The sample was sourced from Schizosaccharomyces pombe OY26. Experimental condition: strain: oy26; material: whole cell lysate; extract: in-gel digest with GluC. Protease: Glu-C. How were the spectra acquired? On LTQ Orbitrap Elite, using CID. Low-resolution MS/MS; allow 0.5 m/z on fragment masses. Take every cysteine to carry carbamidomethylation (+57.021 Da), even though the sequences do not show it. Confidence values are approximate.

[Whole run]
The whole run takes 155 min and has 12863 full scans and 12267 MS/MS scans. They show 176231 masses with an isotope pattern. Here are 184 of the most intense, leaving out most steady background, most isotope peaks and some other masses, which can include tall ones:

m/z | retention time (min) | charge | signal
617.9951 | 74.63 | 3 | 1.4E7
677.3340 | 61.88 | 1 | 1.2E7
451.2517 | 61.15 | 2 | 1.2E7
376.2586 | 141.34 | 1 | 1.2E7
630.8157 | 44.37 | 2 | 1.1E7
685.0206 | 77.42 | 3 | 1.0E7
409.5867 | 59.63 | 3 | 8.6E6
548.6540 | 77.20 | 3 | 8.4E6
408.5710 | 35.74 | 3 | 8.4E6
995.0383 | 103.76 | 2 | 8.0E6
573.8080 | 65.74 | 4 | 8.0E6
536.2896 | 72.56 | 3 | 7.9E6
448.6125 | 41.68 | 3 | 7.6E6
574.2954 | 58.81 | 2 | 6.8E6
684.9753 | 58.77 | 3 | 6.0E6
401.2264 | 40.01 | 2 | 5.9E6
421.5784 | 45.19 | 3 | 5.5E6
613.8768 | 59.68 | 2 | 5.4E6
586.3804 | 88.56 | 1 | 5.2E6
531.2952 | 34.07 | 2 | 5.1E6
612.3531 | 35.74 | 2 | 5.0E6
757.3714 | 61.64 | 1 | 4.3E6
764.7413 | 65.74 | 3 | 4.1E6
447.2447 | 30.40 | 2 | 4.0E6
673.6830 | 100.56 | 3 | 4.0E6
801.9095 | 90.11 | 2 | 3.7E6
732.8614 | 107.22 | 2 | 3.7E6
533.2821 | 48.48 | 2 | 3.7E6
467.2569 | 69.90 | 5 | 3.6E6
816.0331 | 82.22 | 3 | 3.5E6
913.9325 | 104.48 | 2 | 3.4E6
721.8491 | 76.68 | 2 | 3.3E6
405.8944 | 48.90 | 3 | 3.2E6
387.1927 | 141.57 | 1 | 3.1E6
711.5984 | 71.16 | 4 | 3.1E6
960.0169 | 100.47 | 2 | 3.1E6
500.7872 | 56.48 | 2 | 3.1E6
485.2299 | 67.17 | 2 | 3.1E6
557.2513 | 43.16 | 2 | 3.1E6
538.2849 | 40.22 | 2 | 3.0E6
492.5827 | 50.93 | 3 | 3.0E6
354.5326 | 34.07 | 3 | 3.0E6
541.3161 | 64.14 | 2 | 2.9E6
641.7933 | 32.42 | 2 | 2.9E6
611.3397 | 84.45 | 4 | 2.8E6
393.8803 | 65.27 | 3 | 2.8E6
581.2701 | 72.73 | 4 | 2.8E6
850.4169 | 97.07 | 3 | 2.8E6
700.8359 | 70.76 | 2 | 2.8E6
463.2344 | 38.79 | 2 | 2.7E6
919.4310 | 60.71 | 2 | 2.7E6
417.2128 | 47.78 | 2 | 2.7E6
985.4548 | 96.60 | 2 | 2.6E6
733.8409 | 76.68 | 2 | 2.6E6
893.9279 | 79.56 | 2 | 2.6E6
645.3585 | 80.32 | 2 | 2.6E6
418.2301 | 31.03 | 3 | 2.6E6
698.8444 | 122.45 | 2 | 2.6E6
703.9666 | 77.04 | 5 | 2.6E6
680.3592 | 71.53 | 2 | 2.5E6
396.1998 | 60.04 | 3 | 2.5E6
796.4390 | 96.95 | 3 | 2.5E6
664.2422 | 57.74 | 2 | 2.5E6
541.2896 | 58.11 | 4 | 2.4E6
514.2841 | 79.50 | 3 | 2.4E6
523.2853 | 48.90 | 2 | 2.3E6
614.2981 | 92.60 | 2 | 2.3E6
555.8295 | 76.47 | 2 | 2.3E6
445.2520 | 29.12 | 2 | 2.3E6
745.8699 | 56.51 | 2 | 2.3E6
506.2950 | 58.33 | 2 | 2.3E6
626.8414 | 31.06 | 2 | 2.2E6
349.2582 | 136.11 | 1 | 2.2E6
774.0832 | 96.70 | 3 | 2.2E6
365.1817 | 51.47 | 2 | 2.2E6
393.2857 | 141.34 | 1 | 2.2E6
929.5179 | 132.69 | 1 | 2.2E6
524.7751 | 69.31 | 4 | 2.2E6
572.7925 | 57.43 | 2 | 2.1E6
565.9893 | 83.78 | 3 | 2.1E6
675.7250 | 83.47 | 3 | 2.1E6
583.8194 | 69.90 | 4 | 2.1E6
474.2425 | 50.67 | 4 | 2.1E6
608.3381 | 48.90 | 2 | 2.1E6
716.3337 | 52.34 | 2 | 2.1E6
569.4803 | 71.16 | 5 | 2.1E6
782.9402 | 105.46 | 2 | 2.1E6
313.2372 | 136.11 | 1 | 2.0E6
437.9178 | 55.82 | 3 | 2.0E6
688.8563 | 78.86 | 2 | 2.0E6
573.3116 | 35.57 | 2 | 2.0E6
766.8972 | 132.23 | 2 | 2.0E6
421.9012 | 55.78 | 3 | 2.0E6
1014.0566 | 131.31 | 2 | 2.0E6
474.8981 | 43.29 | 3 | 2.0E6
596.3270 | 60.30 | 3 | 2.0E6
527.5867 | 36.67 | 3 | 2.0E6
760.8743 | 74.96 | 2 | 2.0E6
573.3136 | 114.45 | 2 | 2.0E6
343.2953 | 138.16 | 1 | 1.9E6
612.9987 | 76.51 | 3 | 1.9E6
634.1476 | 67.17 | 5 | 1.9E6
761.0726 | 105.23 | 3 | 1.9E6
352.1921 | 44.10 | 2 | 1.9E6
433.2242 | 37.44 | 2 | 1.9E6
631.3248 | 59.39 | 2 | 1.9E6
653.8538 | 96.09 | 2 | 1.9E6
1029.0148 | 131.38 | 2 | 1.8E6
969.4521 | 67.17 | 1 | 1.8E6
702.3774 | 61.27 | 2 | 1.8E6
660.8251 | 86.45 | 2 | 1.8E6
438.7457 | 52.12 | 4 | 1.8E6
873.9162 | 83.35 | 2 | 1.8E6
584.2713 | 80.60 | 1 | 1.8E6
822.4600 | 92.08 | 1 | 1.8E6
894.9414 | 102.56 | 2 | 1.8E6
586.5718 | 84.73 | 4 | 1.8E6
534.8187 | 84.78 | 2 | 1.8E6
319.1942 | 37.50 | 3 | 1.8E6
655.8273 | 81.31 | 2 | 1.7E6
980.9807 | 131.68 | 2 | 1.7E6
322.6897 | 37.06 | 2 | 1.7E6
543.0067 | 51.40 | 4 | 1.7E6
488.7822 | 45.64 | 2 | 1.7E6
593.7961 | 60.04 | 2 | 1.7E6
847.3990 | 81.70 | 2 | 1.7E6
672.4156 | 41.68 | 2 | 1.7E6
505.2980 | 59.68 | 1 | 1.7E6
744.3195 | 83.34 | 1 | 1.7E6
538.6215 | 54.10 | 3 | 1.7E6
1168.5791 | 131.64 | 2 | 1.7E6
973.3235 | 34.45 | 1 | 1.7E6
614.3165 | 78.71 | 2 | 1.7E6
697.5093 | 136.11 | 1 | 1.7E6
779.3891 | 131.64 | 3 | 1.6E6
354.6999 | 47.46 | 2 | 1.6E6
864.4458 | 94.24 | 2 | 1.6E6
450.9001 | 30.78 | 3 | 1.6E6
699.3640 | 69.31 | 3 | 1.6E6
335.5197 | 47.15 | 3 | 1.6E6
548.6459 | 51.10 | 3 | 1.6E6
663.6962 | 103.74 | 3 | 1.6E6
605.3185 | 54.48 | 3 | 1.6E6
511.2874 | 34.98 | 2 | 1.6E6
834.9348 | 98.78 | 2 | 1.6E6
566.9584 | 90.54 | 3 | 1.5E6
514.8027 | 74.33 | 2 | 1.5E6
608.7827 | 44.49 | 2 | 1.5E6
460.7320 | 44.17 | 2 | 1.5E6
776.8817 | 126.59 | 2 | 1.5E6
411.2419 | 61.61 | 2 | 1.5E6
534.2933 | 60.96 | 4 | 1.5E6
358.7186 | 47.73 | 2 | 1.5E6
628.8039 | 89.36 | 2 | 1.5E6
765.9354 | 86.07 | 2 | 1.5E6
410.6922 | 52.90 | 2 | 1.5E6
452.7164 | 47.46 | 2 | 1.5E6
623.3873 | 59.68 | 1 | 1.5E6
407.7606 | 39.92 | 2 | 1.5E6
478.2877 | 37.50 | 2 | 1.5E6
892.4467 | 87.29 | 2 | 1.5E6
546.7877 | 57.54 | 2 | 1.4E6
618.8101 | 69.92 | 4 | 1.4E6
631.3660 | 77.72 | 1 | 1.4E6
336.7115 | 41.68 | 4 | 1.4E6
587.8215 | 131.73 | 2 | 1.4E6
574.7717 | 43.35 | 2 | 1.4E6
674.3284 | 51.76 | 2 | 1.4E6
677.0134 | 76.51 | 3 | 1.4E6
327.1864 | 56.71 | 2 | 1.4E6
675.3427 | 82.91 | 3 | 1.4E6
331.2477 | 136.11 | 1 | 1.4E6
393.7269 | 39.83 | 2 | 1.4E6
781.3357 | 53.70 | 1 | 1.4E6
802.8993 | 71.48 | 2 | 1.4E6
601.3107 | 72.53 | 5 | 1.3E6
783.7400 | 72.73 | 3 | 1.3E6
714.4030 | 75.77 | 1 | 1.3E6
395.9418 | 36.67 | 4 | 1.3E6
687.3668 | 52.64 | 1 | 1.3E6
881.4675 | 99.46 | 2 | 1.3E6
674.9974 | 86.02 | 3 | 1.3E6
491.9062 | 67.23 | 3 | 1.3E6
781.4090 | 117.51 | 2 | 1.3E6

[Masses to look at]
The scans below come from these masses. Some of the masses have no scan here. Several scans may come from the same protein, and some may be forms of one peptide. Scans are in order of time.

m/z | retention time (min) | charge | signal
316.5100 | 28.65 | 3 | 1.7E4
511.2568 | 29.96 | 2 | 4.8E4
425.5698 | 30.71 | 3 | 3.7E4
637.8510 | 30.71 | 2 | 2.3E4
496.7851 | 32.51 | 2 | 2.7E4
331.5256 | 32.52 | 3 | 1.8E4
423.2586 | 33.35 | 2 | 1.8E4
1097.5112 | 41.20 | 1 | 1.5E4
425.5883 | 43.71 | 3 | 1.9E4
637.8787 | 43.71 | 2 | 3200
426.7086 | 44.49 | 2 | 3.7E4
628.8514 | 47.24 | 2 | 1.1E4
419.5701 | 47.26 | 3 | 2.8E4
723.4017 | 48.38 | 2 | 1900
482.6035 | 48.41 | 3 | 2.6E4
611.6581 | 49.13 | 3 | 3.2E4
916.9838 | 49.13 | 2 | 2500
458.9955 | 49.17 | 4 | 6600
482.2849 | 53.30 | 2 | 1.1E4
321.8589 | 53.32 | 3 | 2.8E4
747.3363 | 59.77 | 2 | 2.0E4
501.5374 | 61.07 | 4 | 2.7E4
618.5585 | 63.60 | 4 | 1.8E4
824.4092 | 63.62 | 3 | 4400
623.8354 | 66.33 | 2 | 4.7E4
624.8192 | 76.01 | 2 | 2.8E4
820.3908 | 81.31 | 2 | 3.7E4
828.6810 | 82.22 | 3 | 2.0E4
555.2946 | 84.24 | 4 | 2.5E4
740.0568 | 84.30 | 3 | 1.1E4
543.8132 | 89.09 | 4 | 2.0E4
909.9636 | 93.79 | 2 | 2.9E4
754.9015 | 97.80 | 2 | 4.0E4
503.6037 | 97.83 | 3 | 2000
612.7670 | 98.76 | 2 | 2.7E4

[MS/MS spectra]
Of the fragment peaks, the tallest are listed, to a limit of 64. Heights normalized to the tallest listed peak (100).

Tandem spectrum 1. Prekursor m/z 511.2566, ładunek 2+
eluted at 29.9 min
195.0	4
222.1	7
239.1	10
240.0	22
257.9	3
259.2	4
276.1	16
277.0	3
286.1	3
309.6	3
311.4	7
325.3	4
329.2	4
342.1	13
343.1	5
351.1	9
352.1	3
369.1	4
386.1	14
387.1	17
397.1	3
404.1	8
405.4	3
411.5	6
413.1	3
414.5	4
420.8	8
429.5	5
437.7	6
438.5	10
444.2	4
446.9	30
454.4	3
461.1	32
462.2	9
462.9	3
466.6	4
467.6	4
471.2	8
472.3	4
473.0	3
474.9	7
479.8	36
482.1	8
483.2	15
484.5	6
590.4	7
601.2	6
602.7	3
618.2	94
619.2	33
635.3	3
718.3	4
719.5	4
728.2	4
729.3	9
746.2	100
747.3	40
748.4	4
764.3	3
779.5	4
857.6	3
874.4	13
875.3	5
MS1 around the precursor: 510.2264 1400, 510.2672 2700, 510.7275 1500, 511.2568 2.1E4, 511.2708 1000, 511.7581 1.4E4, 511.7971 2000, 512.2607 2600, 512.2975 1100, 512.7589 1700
Fragment assignments:
* 276.1 = y2
* 404.1 = y3
* 342.1 = b3
* 618.2 = b5
* 746.2 = b6
* 874.4 = b7
* 386.1 = y3-H2O
* 387.1 = y3-NH3
* 471.2 = b4-H2O
* 601.2 = b5-NH3
* 728.2 = b6-H2O
* 729.3 = b6-NH3
* 718.3 = a6
* 619.2 = b5+i
* 747.3 = b6+i
* 875.3 = b7+i
Assignment: RANFEQKE
Match confidence: 99%
Also possible: none

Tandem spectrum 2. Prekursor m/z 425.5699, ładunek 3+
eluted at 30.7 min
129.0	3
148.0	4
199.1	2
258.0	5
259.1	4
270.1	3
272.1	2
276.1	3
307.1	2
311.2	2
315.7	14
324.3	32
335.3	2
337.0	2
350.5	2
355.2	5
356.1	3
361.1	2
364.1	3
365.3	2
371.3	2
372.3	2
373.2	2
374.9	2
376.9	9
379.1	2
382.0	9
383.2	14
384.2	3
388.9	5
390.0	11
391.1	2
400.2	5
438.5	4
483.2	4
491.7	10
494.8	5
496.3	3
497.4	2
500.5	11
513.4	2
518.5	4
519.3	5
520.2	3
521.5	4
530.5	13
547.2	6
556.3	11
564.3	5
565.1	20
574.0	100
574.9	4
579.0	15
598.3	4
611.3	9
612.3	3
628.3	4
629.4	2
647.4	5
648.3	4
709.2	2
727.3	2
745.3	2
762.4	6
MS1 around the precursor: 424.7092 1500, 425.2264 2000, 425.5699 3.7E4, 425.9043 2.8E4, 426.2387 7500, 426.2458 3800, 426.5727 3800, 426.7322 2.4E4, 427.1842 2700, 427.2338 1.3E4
Fragment assignments:
* 148.0 = y1
* 276.1 = y2
* 519.3 = y4
* 647.4 = y5
* 324.3 = y5^2
* 762.4 = y6
* 382.0 = y6^2
* 494.8 = y8^2
* 530.5 = y9^2
* 574.0 = y10^2
* 400.2 = b4
* 513.4 = b5
* 628.3 = b6
* 500.5 = b9^2
* 611.3 = b6-NH3
* 376.9 = b10^3 or y10-H2O^3
* 383.2 = b4-NH3 or y10^3
* 491.7 = b9-H2O^2 or b9-NH3^2
* 612.3 = b6-NH3+i
Assignment: KSALIDKKDQE
Match confidence: 99%
Also possible: none

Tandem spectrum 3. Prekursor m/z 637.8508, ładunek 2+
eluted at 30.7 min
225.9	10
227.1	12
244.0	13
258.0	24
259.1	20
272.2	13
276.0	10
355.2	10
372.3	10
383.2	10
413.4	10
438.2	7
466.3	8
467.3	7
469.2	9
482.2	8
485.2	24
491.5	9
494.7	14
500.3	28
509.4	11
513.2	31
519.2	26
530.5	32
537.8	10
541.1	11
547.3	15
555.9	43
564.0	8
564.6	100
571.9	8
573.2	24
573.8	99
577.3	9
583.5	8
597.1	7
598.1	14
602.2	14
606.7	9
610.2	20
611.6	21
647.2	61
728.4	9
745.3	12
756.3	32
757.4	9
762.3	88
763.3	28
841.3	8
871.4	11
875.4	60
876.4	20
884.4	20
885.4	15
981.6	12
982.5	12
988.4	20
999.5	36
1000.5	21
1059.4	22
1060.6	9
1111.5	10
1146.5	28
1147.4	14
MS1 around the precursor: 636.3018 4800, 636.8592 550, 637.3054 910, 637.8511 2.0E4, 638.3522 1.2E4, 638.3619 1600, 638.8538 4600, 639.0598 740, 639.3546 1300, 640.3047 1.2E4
Same neutral mass as scan 2, in a different charge state and at about the same time. The peaks in common include scan 2's b9^2, y2, y4, y5, y6, y8^2, y9^2 and y10^2.
Fragment assignments:
* 276.0 = y2
* 519.2 = y4
* 647.2 = y5
* 762.3 = y6
* 875.4 = y7
* 438.2 = y7^2
* 988.4 = y8
* 494.7 = y8^2
* 1059.4 = y9
* 530.5 = y9^2
* 1146.5 = y10
* 573.8 = y10^2
* 513.2 = b5
* 756.3 = b7
* 884.4 = b8
* 999.5 = b9
* 500.3 = b9^2
* 258.0 = y2-H2O
* 745.3 = y6-NH3
* 383.2 = b4-NH3
* 610.2 = b6-H2O
* 982.5 = b9-NH3
* 728.4 = a7
* 757.4 = b7+i
* 763.3 = y6+i
* 876.4 = y7+i
* 1000.5 = b9+i
* 1060.6 = y9+i
* 1147.4 = y10+i
Assignment: KSALIDKKDQE
Match confidence: 99%
Also possible: none

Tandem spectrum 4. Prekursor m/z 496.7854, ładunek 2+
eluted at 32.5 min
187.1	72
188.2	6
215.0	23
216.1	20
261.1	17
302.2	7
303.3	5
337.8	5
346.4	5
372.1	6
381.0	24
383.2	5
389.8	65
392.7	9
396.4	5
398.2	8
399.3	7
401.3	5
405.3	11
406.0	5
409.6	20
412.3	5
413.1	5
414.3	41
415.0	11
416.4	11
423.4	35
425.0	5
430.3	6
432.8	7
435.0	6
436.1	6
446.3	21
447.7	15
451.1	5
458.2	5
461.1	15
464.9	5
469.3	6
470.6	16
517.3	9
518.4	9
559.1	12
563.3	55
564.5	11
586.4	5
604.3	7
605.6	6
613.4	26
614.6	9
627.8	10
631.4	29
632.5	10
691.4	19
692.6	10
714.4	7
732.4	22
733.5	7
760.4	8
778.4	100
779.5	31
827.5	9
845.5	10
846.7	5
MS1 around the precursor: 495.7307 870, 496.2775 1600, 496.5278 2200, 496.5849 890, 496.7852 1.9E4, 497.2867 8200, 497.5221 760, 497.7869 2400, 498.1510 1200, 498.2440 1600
Fragment assignments:
* 261.1 = y2
* 563.3 = y5
* 691.4 = y6
* 778.4 = y7
* 389.8 = y7^2
* 446.3 = y8^2
* 215.0 = b2
* 302.2 = b3
* 430.3 = b4
* 517.3 = b5
* 604.3 = b6
* 732.4 = b7
* 845.5 = b8
* 423.4 = b8^2
* 458.2 = y4-H2O
* 760.4 = y7-H2O
* 412.3 = b4-H2O
* 586.4 = b6-H2O
* 714.4 = b7-H2O
* 827.5 = b8-H2O
* 187.1 = a2
* 692.6 = y6+i
* 733.5 = b7+i
* 779.5 = y7+i
* 846.7 = b8+i
Assignment: TLSKSSKLE
Match confidence: 99%
Also possible: none

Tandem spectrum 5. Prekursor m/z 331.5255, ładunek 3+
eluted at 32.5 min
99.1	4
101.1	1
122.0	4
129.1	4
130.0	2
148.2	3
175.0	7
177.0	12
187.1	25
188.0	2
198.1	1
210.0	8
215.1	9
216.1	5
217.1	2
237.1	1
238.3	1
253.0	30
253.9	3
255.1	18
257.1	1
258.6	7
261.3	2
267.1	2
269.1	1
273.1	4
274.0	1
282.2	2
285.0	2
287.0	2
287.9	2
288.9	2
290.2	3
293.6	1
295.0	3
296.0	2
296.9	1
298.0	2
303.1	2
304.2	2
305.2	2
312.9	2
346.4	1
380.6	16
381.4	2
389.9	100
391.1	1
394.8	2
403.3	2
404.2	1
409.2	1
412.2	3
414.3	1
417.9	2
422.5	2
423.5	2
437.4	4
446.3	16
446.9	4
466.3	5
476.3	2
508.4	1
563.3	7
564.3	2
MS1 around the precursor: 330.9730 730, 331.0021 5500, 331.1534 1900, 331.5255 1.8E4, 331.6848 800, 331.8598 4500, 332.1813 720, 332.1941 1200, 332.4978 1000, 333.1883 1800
Same neutral mass as scan 4, in a different charge state and at about the same time. Shared peaks include that scan's b2, y5, y7^2 and y8^2.
Fragment assignments:
* 148.2 = y1
* 563.3 = y5
* 389.9 = y7^2
* 446.3 = y8^2
* 215.1 = b2
* 380.6 = y7-H2O^2
* 412.2 = b4-H2O
* 187.1 = a2
* 564.3 = y5+i
Assignment: TLSKSSKLE
Match confidence: 99%
Also possible: none

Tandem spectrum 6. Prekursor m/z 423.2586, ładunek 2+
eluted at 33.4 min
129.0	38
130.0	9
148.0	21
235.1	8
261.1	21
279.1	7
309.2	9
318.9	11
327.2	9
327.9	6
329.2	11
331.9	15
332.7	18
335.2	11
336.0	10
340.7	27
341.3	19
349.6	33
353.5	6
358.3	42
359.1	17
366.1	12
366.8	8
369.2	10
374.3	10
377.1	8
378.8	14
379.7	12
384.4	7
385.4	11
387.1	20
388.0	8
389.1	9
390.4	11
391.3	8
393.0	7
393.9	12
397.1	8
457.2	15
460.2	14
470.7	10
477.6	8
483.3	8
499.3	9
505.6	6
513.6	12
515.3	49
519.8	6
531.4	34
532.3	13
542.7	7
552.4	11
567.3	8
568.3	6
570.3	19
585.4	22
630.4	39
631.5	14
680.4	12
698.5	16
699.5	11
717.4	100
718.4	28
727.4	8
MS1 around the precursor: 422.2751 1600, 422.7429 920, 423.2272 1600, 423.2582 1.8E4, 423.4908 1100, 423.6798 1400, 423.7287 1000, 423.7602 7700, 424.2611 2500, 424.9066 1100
Fragment assignments:
* 148.0 = y1
* 261.1 = y2
* 389.1 = y3
* 460.2 = y4
* 531.4 = y5
* 630.4 = y6
* 717.4 = y7
* 457.2 = b5
* 585.4 = b6
* 698.5 = b7
* 349.6 = b7^2
* 369.2 = b4-NH3
* 567.3 = b6-H2O
* 680.4 = b7-H2O
* 532.3 = y5+i
* 631.5 = y6+i
* 718.4 = y7+i
Assignment: KSVAAKLE
Match confidence: 99%
Also possible: none

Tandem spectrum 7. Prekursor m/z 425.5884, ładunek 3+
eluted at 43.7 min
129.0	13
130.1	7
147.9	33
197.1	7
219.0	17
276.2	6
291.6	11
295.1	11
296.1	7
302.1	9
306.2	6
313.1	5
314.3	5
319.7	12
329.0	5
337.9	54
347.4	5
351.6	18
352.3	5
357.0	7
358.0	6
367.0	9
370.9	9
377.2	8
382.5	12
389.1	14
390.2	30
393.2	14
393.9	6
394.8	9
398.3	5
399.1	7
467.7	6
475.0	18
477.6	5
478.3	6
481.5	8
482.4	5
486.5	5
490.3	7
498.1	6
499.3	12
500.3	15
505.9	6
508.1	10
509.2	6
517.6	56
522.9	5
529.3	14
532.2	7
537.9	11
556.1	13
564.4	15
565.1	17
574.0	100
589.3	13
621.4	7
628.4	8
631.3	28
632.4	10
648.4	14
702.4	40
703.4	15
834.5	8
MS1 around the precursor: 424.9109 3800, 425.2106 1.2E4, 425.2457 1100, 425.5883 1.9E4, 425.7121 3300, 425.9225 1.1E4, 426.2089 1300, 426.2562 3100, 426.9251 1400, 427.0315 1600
Fragment assignments:
* 147.9 = y1
* 276.2 = y2
* 389.1 = y3
* 648.4 = y5
* 834.5 = y7
* 517.6 = y9^2
* 574.0 = y10^2
* 313.1 = b3
* 564.4 = b10^2
* 499.3 = y4-H2O
* 631.3 = y5-NH3
* 295.1 = b3-H2O
* 500.3 = b9^2 or y4-NH3
* 632.4 = y5-NH3+i
Assignment: KLAKSVMQLKE
Match confidence: 99%
Also possible: none

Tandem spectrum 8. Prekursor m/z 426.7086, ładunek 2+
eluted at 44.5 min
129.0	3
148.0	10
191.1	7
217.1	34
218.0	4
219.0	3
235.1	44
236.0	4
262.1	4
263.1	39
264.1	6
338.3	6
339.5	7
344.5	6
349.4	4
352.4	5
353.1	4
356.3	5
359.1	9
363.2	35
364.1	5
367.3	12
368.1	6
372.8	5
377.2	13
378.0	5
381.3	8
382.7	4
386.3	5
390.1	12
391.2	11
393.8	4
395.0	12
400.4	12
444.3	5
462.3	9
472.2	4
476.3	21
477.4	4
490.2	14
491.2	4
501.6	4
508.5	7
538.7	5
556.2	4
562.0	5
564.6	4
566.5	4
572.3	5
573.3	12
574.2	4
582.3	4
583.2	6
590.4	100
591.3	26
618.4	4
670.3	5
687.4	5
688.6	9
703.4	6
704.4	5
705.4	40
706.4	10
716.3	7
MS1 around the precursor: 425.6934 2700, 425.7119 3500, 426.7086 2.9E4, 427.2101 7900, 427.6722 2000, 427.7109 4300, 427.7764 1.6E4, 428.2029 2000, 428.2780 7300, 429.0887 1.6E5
Fragment assignments:
* 148.0 = y1
* 363.2 = y3
* 476.3 = y4
* 590.4 = y5
* 705.4 = y6
* 263.1 = b2
* 377.2 = b3
* 490.2 = b4
* 618.4 = b5
* 217.1 = y2-H2O
* 572.3 = y5-H2O
* 573.3 = y5-NH3
* 359.1 = b3-H2O
* 472.2 = b4-H2O
* 462.3 = a4
* 235.1 = y2 or a2
* 364.1 = y3+i
* 477.4 = y4+i
* 491.2 = b4+i
* 574.2 = y5-NH3+i
* 591.3 = y5+i
* 706.4 = y6+i
Assignment: FDNLKSE
Match confidence: 99%
Also possible: none

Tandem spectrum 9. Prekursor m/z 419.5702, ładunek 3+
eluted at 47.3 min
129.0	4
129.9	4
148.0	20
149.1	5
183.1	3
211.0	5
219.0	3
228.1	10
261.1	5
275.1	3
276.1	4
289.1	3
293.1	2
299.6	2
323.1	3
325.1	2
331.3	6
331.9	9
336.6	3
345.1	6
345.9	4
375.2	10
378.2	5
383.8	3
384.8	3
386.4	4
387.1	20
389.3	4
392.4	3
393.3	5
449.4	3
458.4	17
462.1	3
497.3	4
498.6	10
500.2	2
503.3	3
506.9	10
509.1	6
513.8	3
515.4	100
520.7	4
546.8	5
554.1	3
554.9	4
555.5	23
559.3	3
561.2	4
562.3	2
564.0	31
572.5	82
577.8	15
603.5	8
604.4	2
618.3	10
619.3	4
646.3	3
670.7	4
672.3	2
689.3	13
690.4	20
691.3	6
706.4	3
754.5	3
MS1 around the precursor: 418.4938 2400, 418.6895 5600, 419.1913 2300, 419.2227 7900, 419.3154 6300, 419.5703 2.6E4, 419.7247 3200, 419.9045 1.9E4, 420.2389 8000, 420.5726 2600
Fragment assignments:
* 148.0 = y1
* 276.1 = y2
* 389.3 = y3
* 646.3 = y5
* 458.4 = y7^2
* 515.4 = y8^2
* 572.5 = y9^2
* 228.1 = b2
* 555.5 = b9^2
Assignment: LNNLREQIKE
Match confidence: 98%
Also possible: none

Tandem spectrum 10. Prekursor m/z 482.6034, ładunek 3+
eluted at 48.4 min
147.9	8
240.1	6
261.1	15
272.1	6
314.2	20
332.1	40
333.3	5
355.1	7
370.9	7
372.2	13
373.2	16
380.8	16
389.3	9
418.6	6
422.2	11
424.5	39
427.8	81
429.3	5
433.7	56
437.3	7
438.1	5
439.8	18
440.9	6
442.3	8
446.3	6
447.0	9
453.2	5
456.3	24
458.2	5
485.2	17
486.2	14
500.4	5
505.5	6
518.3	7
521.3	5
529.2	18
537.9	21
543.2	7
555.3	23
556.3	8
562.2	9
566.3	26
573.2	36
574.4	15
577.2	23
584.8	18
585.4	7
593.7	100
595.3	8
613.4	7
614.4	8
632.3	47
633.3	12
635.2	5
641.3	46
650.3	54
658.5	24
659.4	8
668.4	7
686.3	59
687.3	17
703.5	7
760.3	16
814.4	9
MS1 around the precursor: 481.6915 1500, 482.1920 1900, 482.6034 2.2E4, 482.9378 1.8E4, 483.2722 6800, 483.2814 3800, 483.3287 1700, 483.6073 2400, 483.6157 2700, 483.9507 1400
Fragment assignments:
* 147.9 = y1
* 261.1 = y2
* 389.3 = y3
* 518.3 = y4
* 632.3 = y5
* 760.3 = y6
* 380.8 = y6^2
* 437.3 = y7^2
* 272.1 = b2
* 373.2 = b3
* 573.2 = b5
* 686.3 = b6
* 814.4 = b7
* 529.2 = b9^2
* 593.7 = b10^2
* 650.3 = b11^2
* 433.7 = b11^3
* 355.1 = b3-H2O
* 555.3 = b5-H2O
* 668.4 = b6-H2O
* 458.2 = a4
* 556.3 = b5-H2O+i
* 574.4 = b5+i
* 633.3 = y5+i
* 687.3 = b6+i
Assignment: RDTLSIKNEKLE
Match confidence: 99%
Also possible: none

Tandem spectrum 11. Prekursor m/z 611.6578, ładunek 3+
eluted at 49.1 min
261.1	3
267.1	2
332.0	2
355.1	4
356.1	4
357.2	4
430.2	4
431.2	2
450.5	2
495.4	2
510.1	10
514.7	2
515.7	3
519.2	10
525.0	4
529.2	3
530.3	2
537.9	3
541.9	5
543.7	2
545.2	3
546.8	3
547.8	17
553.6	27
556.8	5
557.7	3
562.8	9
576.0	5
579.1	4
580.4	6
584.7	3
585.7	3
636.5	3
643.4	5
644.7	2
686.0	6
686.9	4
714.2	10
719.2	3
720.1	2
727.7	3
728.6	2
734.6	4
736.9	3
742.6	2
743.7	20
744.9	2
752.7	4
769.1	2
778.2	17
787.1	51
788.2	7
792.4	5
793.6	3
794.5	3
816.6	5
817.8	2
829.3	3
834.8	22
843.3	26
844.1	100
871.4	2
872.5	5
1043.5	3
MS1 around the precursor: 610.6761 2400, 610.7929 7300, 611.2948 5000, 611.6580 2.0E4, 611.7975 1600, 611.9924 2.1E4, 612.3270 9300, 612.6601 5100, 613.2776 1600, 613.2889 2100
Fragment assignments:
* 261.1 = y2
* 816.6 = y14^2
* 643.4 = b6
* 450.5 = b8^2
* 636.5 = b11^2
* 686.0 = b12^2
* 787.1 = b14^2
* 843.3 = b15^2
* 562.8 = b15^3
* 743.7 = b13^2 or y13-H2O^2
* 834.8 = b15-H2O^2 or b15-NH3^2
Assignment: SNKSLIKKQEDVDSLE
Match confidence: 99%
Also possible: none

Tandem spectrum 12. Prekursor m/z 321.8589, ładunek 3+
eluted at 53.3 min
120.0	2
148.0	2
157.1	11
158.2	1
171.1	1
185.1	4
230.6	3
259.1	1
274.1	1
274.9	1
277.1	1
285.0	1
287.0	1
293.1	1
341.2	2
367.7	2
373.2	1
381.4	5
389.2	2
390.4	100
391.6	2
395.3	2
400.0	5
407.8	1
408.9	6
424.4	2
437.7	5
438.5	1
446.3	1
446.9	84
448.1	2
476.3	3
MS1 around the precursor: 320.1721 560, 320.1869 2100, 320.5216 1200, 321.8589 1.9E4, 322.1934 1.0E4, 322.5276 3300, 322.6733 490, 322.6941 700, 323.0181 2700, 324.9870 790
Fragment assignments:
* 148.0 = y1
* 476.3 = y4
* 390.4 = y6^2
* 446.9 = y7^2
* 185.1 = b2
* 408.9 = b7^2
* 437.7 = y7-H2O^2
* 157.1 = a2
Assignment: ALRFSKLE
Match confidence: 99%
Also possible: none

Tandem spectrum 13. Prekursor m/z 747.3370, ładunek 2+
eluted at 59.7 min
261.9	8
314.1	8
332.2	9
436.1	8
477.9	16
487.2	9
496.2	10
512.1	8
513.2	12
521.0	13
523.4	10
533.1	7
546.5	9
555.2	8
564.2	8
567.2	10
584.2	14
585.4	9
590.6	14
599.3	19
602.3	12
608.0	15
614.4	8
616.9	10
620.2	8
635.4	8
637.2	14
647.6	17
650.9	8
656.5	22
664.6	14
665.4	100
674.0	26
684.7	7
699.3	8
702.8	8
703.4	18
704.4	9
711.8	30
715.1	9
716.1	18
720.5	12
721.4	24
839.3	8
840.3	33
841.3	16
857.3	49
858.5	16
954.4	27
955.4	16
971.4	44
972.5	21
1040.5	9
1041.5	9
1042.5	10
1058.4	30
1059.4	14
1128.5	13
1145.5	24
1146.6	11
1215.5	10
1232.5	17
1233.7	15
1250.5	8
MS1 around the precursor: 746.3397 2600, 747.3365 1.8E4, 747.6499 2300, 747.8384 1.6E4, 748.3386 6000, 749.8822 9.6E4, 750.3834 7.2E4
Fragment assignments:
* 261.9 = y2
* 436.1 = y4
* 637.2 = y6
* 1250.5 = y11
* 513.2 = b4
* 584.2 = b5
* 857.3 = b7
* 971.4 = b8
* 1058.4 = b9
* 1145.5 = b10
* 1232.5 = b11
* 496.2 = b4-NH3
* 567.2 = b5-NH3
* 839.3 = b7-H2O
* 840.3 = b7-NH3
* 954.4 = b8-NH3
* 1041.5 = b9-NH3
* 1128.5 = b10-NH3
* 1215.5 = b11-NH3
* 616.9 = b11^2 or y11-H2O^2
* 841.3 = b7-NH3+i
* 858.5 = b7+i
* 955.4 = b8-NH3+i
* 972.5 = b8+i
* 1059.4 = b9+i
* 1146.6 = b10+i
* 1233.7 = b11+i
Assignment: QDLRACLNSSSNE
Match confidence: 99%
Also possible: none

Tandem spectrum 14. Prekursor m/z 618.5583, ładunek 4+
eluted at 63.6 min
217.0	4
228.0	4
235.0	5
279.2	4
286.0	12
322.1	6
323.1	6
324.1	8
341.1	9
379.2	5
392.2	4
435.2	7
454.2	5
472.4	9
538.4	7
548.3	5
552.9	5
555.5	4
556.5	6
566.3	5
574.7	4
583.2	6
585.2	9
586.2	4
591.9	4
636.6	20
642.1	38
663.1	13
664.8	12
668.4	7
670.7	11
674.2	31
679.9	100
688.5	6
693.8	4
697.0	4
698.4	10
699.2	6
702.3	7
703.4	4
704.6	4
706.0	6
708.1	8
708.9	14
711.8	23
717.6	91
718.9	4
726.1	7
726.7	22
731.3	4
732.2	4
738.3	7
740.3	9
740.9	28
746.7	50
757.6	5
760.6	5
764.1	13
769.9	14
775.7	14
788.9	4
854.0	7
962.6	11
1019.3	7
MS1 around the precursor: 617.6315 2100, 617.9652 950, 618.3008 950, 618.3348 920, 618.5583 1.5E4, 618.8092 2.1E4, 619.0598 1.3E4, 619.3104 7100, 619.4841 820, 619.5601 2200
Fragment assignments:
* 235.0 = y2
* 322.1 = y3
* 435.2 = y4
* 548.3 = y5
* 585.2 = b5
* 663.1 = b12^2
* 962.6 = b18^2
* 642.1 = b18^3
* 679.9 = b19^3
* 717.6 = b20^3
* 746.7 = b21^3
* 698.4 = b6 or b13^2
* 775.7 = y15^2 or b22^3
* 586.2 = b5+i
Assignment: AQRNDLHSSLSDAKNTNAILSSE
Match confidence: 99%
Also possible: none

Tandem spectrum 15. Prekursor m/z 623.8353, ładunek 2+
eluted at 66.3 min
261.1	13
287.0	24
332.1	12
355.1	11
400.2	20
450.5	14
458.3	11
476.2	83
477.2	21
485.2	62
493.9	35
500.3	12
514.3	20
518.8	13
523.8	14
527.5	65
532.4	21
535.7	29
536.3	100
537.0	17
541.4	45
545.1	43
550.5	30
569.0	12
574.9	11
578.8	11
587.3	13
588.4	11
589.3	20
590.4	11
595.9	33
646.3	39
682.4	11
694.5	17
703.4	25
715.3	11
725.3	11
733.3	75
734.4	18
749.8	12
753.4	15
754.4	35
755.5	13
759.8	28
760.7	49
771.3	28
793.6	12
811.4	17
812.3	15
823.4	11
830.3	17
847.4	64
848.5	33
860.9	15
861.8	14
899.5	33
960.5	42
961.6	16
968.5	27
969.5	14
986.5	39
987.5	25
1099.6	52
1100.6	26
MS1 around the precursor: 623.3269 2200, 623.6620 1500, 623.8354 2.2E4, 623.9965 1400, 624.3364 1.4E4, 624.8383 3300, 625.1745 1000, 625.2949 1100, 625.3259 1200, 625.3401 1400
Fragment assignments:
* 261.1 = y2
* 476.2 = y4
* 589.3 = y5
* 646.3 = y6
* 733.3 = y7
* 847.4 = y8
* 960.5 = y9
* 287.0 = b3
* 400.2 = b4
* 514.3 = b5
* 771.3 = b8
* 899.5 = b9
* 986.5 = b10
* 493.9 = b10^2
* 1099.6 = b11
* 715.3 = y7-H2O
* 830.3 = y8-NH3
* 753.4 = b8-H2O
* 968.5 = b10-H2O
* 477.2 = y4+i
* 734.4 = y7+i
* 848.5 = y8+i
* 961.6 = y9+i
* 987.5 = b10+i
* 1100.6 = b11+i
Assignment: SAQLNSGLKSLE
Match confidence: 99%
Also possible: none

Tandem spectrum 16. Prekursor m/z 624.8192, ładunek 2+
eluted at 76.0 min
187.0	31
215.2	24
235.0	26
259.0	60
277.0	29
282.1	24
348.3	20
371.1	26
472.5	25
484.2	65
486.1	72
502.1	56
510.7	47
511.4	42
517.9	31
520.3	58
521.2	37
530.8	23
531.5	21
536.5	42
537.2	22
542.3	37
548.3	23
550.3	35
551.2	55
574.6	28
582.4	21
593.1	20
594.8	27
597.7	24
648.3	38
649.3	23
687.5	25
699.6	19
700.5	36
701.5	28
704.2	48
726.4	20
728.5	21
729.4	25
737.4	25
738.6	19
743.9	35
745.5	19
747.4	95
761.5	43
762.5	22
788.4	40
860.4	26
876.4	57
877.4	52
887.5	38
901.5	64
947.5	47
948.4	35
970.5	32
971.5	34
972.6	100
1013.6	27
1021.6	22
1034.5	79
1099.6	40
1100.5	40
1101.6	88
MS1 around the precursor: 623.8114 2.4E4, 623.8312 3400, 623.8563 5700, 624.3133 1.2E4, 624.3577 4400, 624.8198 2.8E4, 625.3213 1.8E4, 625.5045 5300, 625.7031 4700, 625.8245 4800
Fragment assignments:
* 277.0 = y2
* 348.3 = y3
* 548.3 = y5
* 747.4 = y7
* 860.4 = y8
* 947.5 = y9
* 1034.5 = y10
* 517.9 = y10^2
* 215.2 = b2
* 788.4 = b8
* 901.5 = b9
* 972.6 = b10
* 1101.6 = b11
* 729.4 = y7-H2O
* 371.1 = b4-H2O
* 484.2 = b5-H2O
* 187.0 = a2
* 948.4 = y9+i
Assignment: DVSSIKASLAEE
Match confidence: 99%
Also possible: none

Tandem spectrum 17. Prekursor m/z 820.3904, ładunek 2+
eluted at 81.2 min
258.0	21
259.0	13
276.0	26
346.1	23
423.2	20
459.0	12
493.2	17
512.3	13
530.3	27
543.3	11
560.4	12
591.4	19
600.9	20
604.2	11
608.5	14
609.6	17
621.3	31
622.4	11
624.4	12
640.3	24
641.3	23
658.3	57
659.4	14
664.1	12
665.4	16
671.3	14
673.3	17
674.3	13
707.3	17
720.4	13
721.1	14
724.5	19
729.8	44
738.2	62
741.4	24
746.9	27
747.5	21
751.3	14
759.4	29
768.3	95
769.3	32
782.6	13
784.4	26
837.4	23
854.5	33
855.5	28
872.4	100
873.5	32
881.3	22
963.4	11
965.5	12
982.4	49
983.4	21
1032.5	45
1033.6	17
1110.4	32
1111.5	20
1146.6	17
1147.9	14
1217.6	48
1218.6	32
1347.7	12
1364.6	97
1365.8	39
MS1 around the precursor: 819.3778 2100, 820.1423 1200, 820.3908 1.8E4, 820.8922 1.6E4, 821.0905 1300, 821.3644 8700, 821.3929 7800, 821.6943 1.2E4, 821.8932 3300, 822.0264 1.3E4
Fragment assignments:
* 276.0 = y2
* 423.2 = y3
* 768.3 = y6
* 881.3 = y7
* 982.4 = y8
* 1110.4 = y9
* 530.3 = b5
* 658.3 = b6
* 759.4 = b7
* 872.4 = b8
* 1032.5 = b9
* 1146.6 = b10
* 1217.6 = b11
* 1364.6 = b12
* 746.9 = b13^2
* 258.0 = y2-H2O
* 751.3 = y6-NH3
* 512.3 = b5-H2O
* 640.3 = b6-H2O
* 741.4 = b7-H2O
* 854.5 = b8-H2O
* 659.4 = b6+i
* 769.3 = y6+i
* 873.5 = b8+i
* 983.4 = y8+i
* 1033.6 = b9+i
* 1111.5 = y9+i
* 1218.6 = b11+i
* 1365.8 = b12+i
Assignment: SKNSLQTLCNAFQE
Match confidence: 99%
Also possible: none

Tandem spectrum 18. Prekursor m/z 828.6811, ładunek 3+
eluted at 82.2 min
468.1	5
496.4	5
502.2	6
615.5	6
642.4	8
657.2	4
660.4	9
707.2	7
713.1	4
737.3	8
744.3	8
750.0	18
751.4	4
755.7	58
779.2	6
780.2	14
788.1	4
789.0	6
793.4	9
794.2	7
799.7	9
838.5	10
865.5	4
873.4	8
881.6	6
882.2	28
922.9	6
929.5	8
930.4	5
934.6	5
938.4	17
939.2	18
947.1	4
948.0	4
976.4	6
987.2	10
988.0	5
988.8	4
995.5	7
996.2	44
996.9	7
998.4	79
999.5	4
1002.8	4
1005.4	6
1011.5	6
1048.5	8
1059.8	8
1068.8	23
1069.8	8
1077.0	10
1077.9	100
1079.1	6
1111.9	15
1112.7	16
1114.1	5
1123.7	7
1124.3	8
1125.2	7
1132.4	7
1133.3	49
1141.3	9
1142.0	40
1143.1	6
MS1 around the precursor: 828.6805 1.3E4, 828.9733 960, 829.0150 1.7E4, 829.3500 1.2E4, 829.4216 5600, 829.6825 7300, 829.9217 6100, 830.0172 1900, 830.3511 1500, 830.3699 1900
Fragment assignments: none
Assignment: unidentified

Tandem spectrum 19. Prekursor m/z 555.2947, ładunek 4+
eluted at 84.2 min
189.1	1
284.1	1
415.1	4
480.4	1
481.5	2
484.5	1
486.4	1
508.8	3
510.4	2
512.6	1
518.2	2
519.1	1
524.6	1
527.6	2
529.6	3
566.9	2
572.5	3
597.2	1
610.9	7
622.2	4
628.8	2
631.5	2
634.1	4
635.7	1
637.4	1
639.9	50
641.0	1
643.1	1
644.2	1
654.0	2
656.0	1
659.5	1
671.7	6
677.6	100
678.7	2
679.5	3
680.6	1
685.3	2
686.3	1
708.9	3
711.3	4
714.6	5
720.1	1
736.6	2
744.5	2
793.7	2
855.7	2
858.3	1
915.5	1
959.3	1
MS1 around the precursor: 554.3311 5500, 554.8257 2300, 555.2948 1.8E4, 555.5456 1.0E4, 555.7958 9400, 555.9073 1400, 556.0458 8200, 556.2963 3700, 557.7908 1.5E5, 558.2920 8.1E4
Fragment assignments:
* 518.2 = y4
* 622.2 = y10^2
* 415.1 = y10^3
* 679.5 = y11^2
* 529.6 = y13^3
* 572.5 = y14^3
* 639.9 = y16^3
* 677.6 = y17^3
* 711.3 = y18^3
Assignment: STLSDENNDLRTKLLKLEE
Match confidence: 99%
Also possible: none

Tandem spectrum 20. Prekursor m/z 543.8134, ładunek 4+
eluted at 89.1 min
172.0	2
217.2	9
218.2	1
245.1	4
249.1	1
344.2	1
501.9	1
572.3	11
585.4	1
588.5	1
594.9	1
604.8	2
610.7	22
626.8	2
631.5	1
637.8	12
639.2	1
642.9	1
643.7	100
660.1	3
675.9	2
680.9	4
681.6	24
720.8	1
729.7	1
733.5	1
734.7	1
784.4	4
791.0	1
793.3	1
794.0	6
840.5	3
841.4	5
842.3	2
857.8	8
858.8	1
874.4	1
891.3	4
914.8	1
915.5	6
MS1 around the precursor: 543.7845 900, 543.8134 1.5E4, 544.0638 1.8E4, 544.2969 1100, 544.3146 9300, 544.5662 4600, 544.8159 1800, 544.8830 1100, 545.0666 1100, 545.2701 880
Fragment assignments: none
Assignment: no reliable match

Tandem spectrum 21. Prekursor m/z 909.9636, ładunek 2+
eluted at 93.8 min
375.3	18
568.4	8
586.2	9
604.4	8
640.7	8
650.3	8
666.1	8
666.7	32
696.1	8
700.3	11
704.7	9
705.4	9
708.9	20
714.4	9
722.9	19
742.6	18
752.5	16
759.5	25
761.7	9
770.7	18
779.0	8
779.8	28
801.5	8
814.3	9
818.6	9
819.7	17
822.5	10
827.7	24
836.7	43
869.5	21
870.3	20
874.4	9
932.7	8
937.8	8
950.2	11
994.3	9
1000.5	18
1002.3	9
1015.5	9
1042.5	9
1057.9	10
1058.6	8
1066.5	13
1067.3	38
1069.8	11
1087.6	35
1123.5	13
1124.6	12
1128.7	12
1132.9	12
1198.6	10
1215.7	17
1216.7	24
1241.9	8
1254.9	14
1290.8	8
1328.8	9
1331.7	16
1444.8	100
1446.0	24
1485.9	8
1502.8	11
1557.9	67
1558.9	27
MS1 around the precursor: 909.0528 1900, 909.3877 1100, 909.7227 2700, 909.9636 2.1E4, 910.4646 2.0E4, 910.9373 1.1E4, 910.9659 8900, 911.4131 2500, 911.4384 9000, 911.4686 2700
Fragment assignments:
* 375.3 = y3
* 759.5 = y6
* 1000.5 = y8
* 1087.6 = y9
* 1215.7 = y10
* 1328.8 = y11
* 1502.8 = y13
* 604.4 = b6
* 1216.7 = b11
* 1331.7 = b12
* 666.7 = b12^2
* 1444.8 = b13
* 722.9 = b13^2
* 1557.9 = b14
* 836.7 = b15^2
* 869.5 = y7-H2O
* 1485.9 = y13-NH3
* 714.4 = b7-H2O
* 801.5 = b8-H2O
* 1042.5 = b10-H2O
* 1558.9 = b14+i
Assignment: STQSSLQSLQRDILNE
Match confidence: 99%
Also possible: none

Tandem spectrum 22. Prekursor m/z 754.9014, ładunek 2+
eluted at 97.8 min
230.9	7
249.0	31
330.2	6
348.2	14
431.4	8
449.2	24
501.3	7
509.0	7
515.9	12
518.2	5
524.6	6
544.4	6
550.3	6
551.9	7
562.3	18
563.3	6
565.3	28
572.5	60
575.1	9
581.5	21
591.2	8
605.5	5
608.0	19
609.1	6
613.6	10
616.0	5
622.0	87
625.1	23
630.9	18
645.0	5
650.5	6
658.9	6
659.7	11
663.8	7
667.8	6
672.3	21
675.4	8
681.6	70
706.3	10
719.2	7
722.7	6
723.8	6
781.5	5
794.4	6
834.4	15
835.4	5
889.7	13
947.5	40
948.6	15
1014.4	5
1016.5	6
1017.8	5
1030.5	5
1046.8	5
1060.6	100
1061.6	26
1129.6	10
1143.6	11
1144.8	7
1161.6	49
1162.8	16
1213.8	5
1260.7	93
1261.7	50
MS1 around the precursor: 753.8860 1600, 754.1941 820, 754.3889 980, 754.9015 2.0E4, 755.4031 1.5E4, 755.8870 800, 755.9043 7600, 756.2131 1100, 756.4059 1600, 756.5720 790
Fragment assignments:
* 249.0 = y2
* 348.2 = y3
* 449.2 = y4
* 562.3 = y5
* 675.4 = y6
* 550.3 = b5
* 706.3 = b6
* 834.4 = b7
* 947.5 = b8
* 1060.6 = b9
* 1161.6 = b10
* 581.5 = b10^2
* 1260.7 = b11
* 630.9 = b11^2
* 681.6 = b12^2
* 330.2 = y3-H2O
* 544.4 = y5-H2O
* 1143.6 = b10-H2O
* 563.3 = y5+i
* 835.4 = b7+i
* 948.6 = b8+i
* 1061.6 = b9+i
* 1144.8 = b10-H2O+i
* 1162.8 = b10+i
* 1261.7 = b11+i
Assignment: AYDLSRQLLTVTE
Match confidence: 99%
Also possible: none

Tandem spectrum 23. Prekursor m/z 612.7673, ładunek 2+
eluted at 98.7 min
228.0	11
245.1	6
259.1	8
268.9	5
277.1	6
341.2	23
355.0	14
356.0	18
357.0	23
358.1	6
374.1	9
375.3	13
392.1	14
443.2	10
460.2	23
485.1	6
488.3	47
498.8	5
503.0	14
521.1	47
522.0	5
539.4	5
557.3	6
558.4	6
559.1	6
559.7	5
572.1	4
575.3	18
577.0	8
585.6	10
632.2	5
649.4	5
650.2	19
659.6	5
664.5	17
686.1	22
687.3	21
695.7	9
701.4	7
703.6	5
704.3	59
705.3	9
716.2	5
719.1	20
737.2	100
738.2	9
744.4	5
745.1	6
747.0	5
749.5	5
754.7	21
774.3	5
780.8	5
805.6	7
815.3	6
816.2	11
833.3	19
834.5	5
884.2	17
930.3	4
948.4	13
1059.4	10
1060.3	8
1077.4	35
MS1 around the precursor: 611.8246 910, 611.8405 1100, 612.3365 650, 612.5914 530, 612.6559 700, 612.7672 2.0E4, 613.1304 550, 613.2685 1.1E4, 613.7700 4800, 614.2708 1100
Fragment assignments:
* 277.1 = y2
* 392.1 = y3
* 521.1 = y4
* 650.2 = y5
* 737.2 = y6
* 884.2 = y7
* 228.0 = b2
* 341.2 = b3
* 488.3 = b4
* 575.3 = b5
* 704.3 = b6
* 833.3 = b7
* 948.4 = b8
* 1077.4 = b9
* 259.1 = y2-H2O
* 374.1 = y3-H2O
* 503.0 = y4-H2O
* 632.2 = y5-H2O
* 557.3 = b5-H2O
* 815.3 = b7-H2O
* 930.3 = b8-H2O
* 1059.4 = b9-H2O
* 460.2 = a4
* 522.0 = y4+i
* 705.3 = b6+i
* 738.2 = y6+i
* 834.5 = b7+i
* 1060.3 = b9-H2O+i
Assignment: LNLFSEEDEE
Match confidence: 99%
Also possible: none

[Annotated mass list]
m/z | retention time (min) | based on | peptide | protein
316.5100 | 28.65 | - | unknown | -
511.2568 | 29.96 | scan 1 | RANFEQKE | spo15
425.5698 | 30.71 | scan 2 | KSALIDKKDQE | spo15
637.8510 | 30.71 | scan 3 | KSALIDKKDQE | spo15
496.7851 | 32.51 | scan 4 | TLSKSSKLE | spo15
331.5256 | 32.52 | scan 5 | TLSKSSKLE | spo15
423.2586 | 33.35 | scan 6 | KSVAAKLE | tpr1
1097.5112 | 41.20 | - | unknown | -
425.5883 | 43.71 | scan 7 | KLAKSVMQLKE | spo15
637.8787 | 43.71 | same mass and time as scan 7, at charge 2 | KLAKSVMQLKE | spo15
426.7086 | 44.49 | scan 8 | FDNLKSE | spo15
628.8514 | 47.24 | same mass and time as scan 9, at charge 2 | LNNLREQIKE | spo15
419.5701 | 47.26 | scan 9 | LNNLREQIKE | spo15
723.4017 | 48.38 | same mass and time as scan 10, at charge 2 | RDTLSIKNEKLE | spo15
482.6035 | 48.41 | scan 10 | RDTLSIKNEKLE | spo15
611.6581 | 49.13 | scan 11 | SNKSLIKKQEDVDSLE | spo15
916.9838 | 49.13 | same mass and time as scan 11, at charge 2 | SNKSLIKKQEDVDSLE | spo15
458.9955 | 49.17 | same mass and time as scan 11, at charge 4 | SNKSLIKKQEDVDSLE | spo15
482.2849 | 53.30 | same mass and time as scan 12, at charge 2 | ALRFSKLE | spo15
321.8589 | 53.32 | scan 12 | ALRFSKLE | spo15
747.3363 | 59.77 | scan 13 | QDLRACLNSSSNE | spo15
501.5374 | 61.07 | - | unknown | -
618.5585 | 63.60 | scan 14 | AQRNDLHSSLSDAKNTNAILSSE | spo15
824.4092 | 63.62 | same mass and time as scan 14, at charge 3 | AQRNDLHSSLSDAKNTNAILSSE | spo15
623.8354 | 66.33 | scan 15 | SAQLNSGLKSLE | spo15
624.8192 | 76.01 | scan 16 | DVSSIKASLAEE | spo15
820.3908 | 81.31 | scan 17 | SKNSLQTLCNAFQE | spo15
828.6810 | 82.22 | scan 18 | unknown | -
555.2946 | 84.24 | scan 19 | STLSDENNDLRTKLLKLEE | spo15
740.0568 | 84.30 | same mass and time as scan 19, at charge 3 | STLSDENNDLRTKLLKLEE | spo15
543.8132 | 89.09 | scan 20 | unknown | -
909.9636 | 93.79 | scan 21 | STQSSLQSLQRDILNE | spo15
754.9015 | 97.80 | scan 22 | AYDLSRQLLTVTE | spo15
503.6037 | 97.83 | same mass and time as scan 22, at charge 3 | AYDLSRQLLTVTE | spo15
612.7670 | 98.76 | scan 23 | LNLFSEEDEE | tpr1

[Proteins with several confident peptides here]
- Scans 1, 2, 3, 4, 5, 7, 8, 9, 10, 11, 12, 13, 14, 15, 16, 17, 19, 21 and 22: 17 peptides of Sporulation-specific protein 15 (spo15, Q10411). These scans cover residues 203-215, 230-241, 331-349, 465-477, 481-501, 508-523, 575-599, 646-688, 704-711, 731-753, 901-912 and 981-989 of its 1957 residues.
- Scans 6 and 23: 2 peptides of Tetratricopeptide repeat protein 1 (tpr1, O42668). These scans cover residues 865-872 and 1030-1039 of its 1039 residues.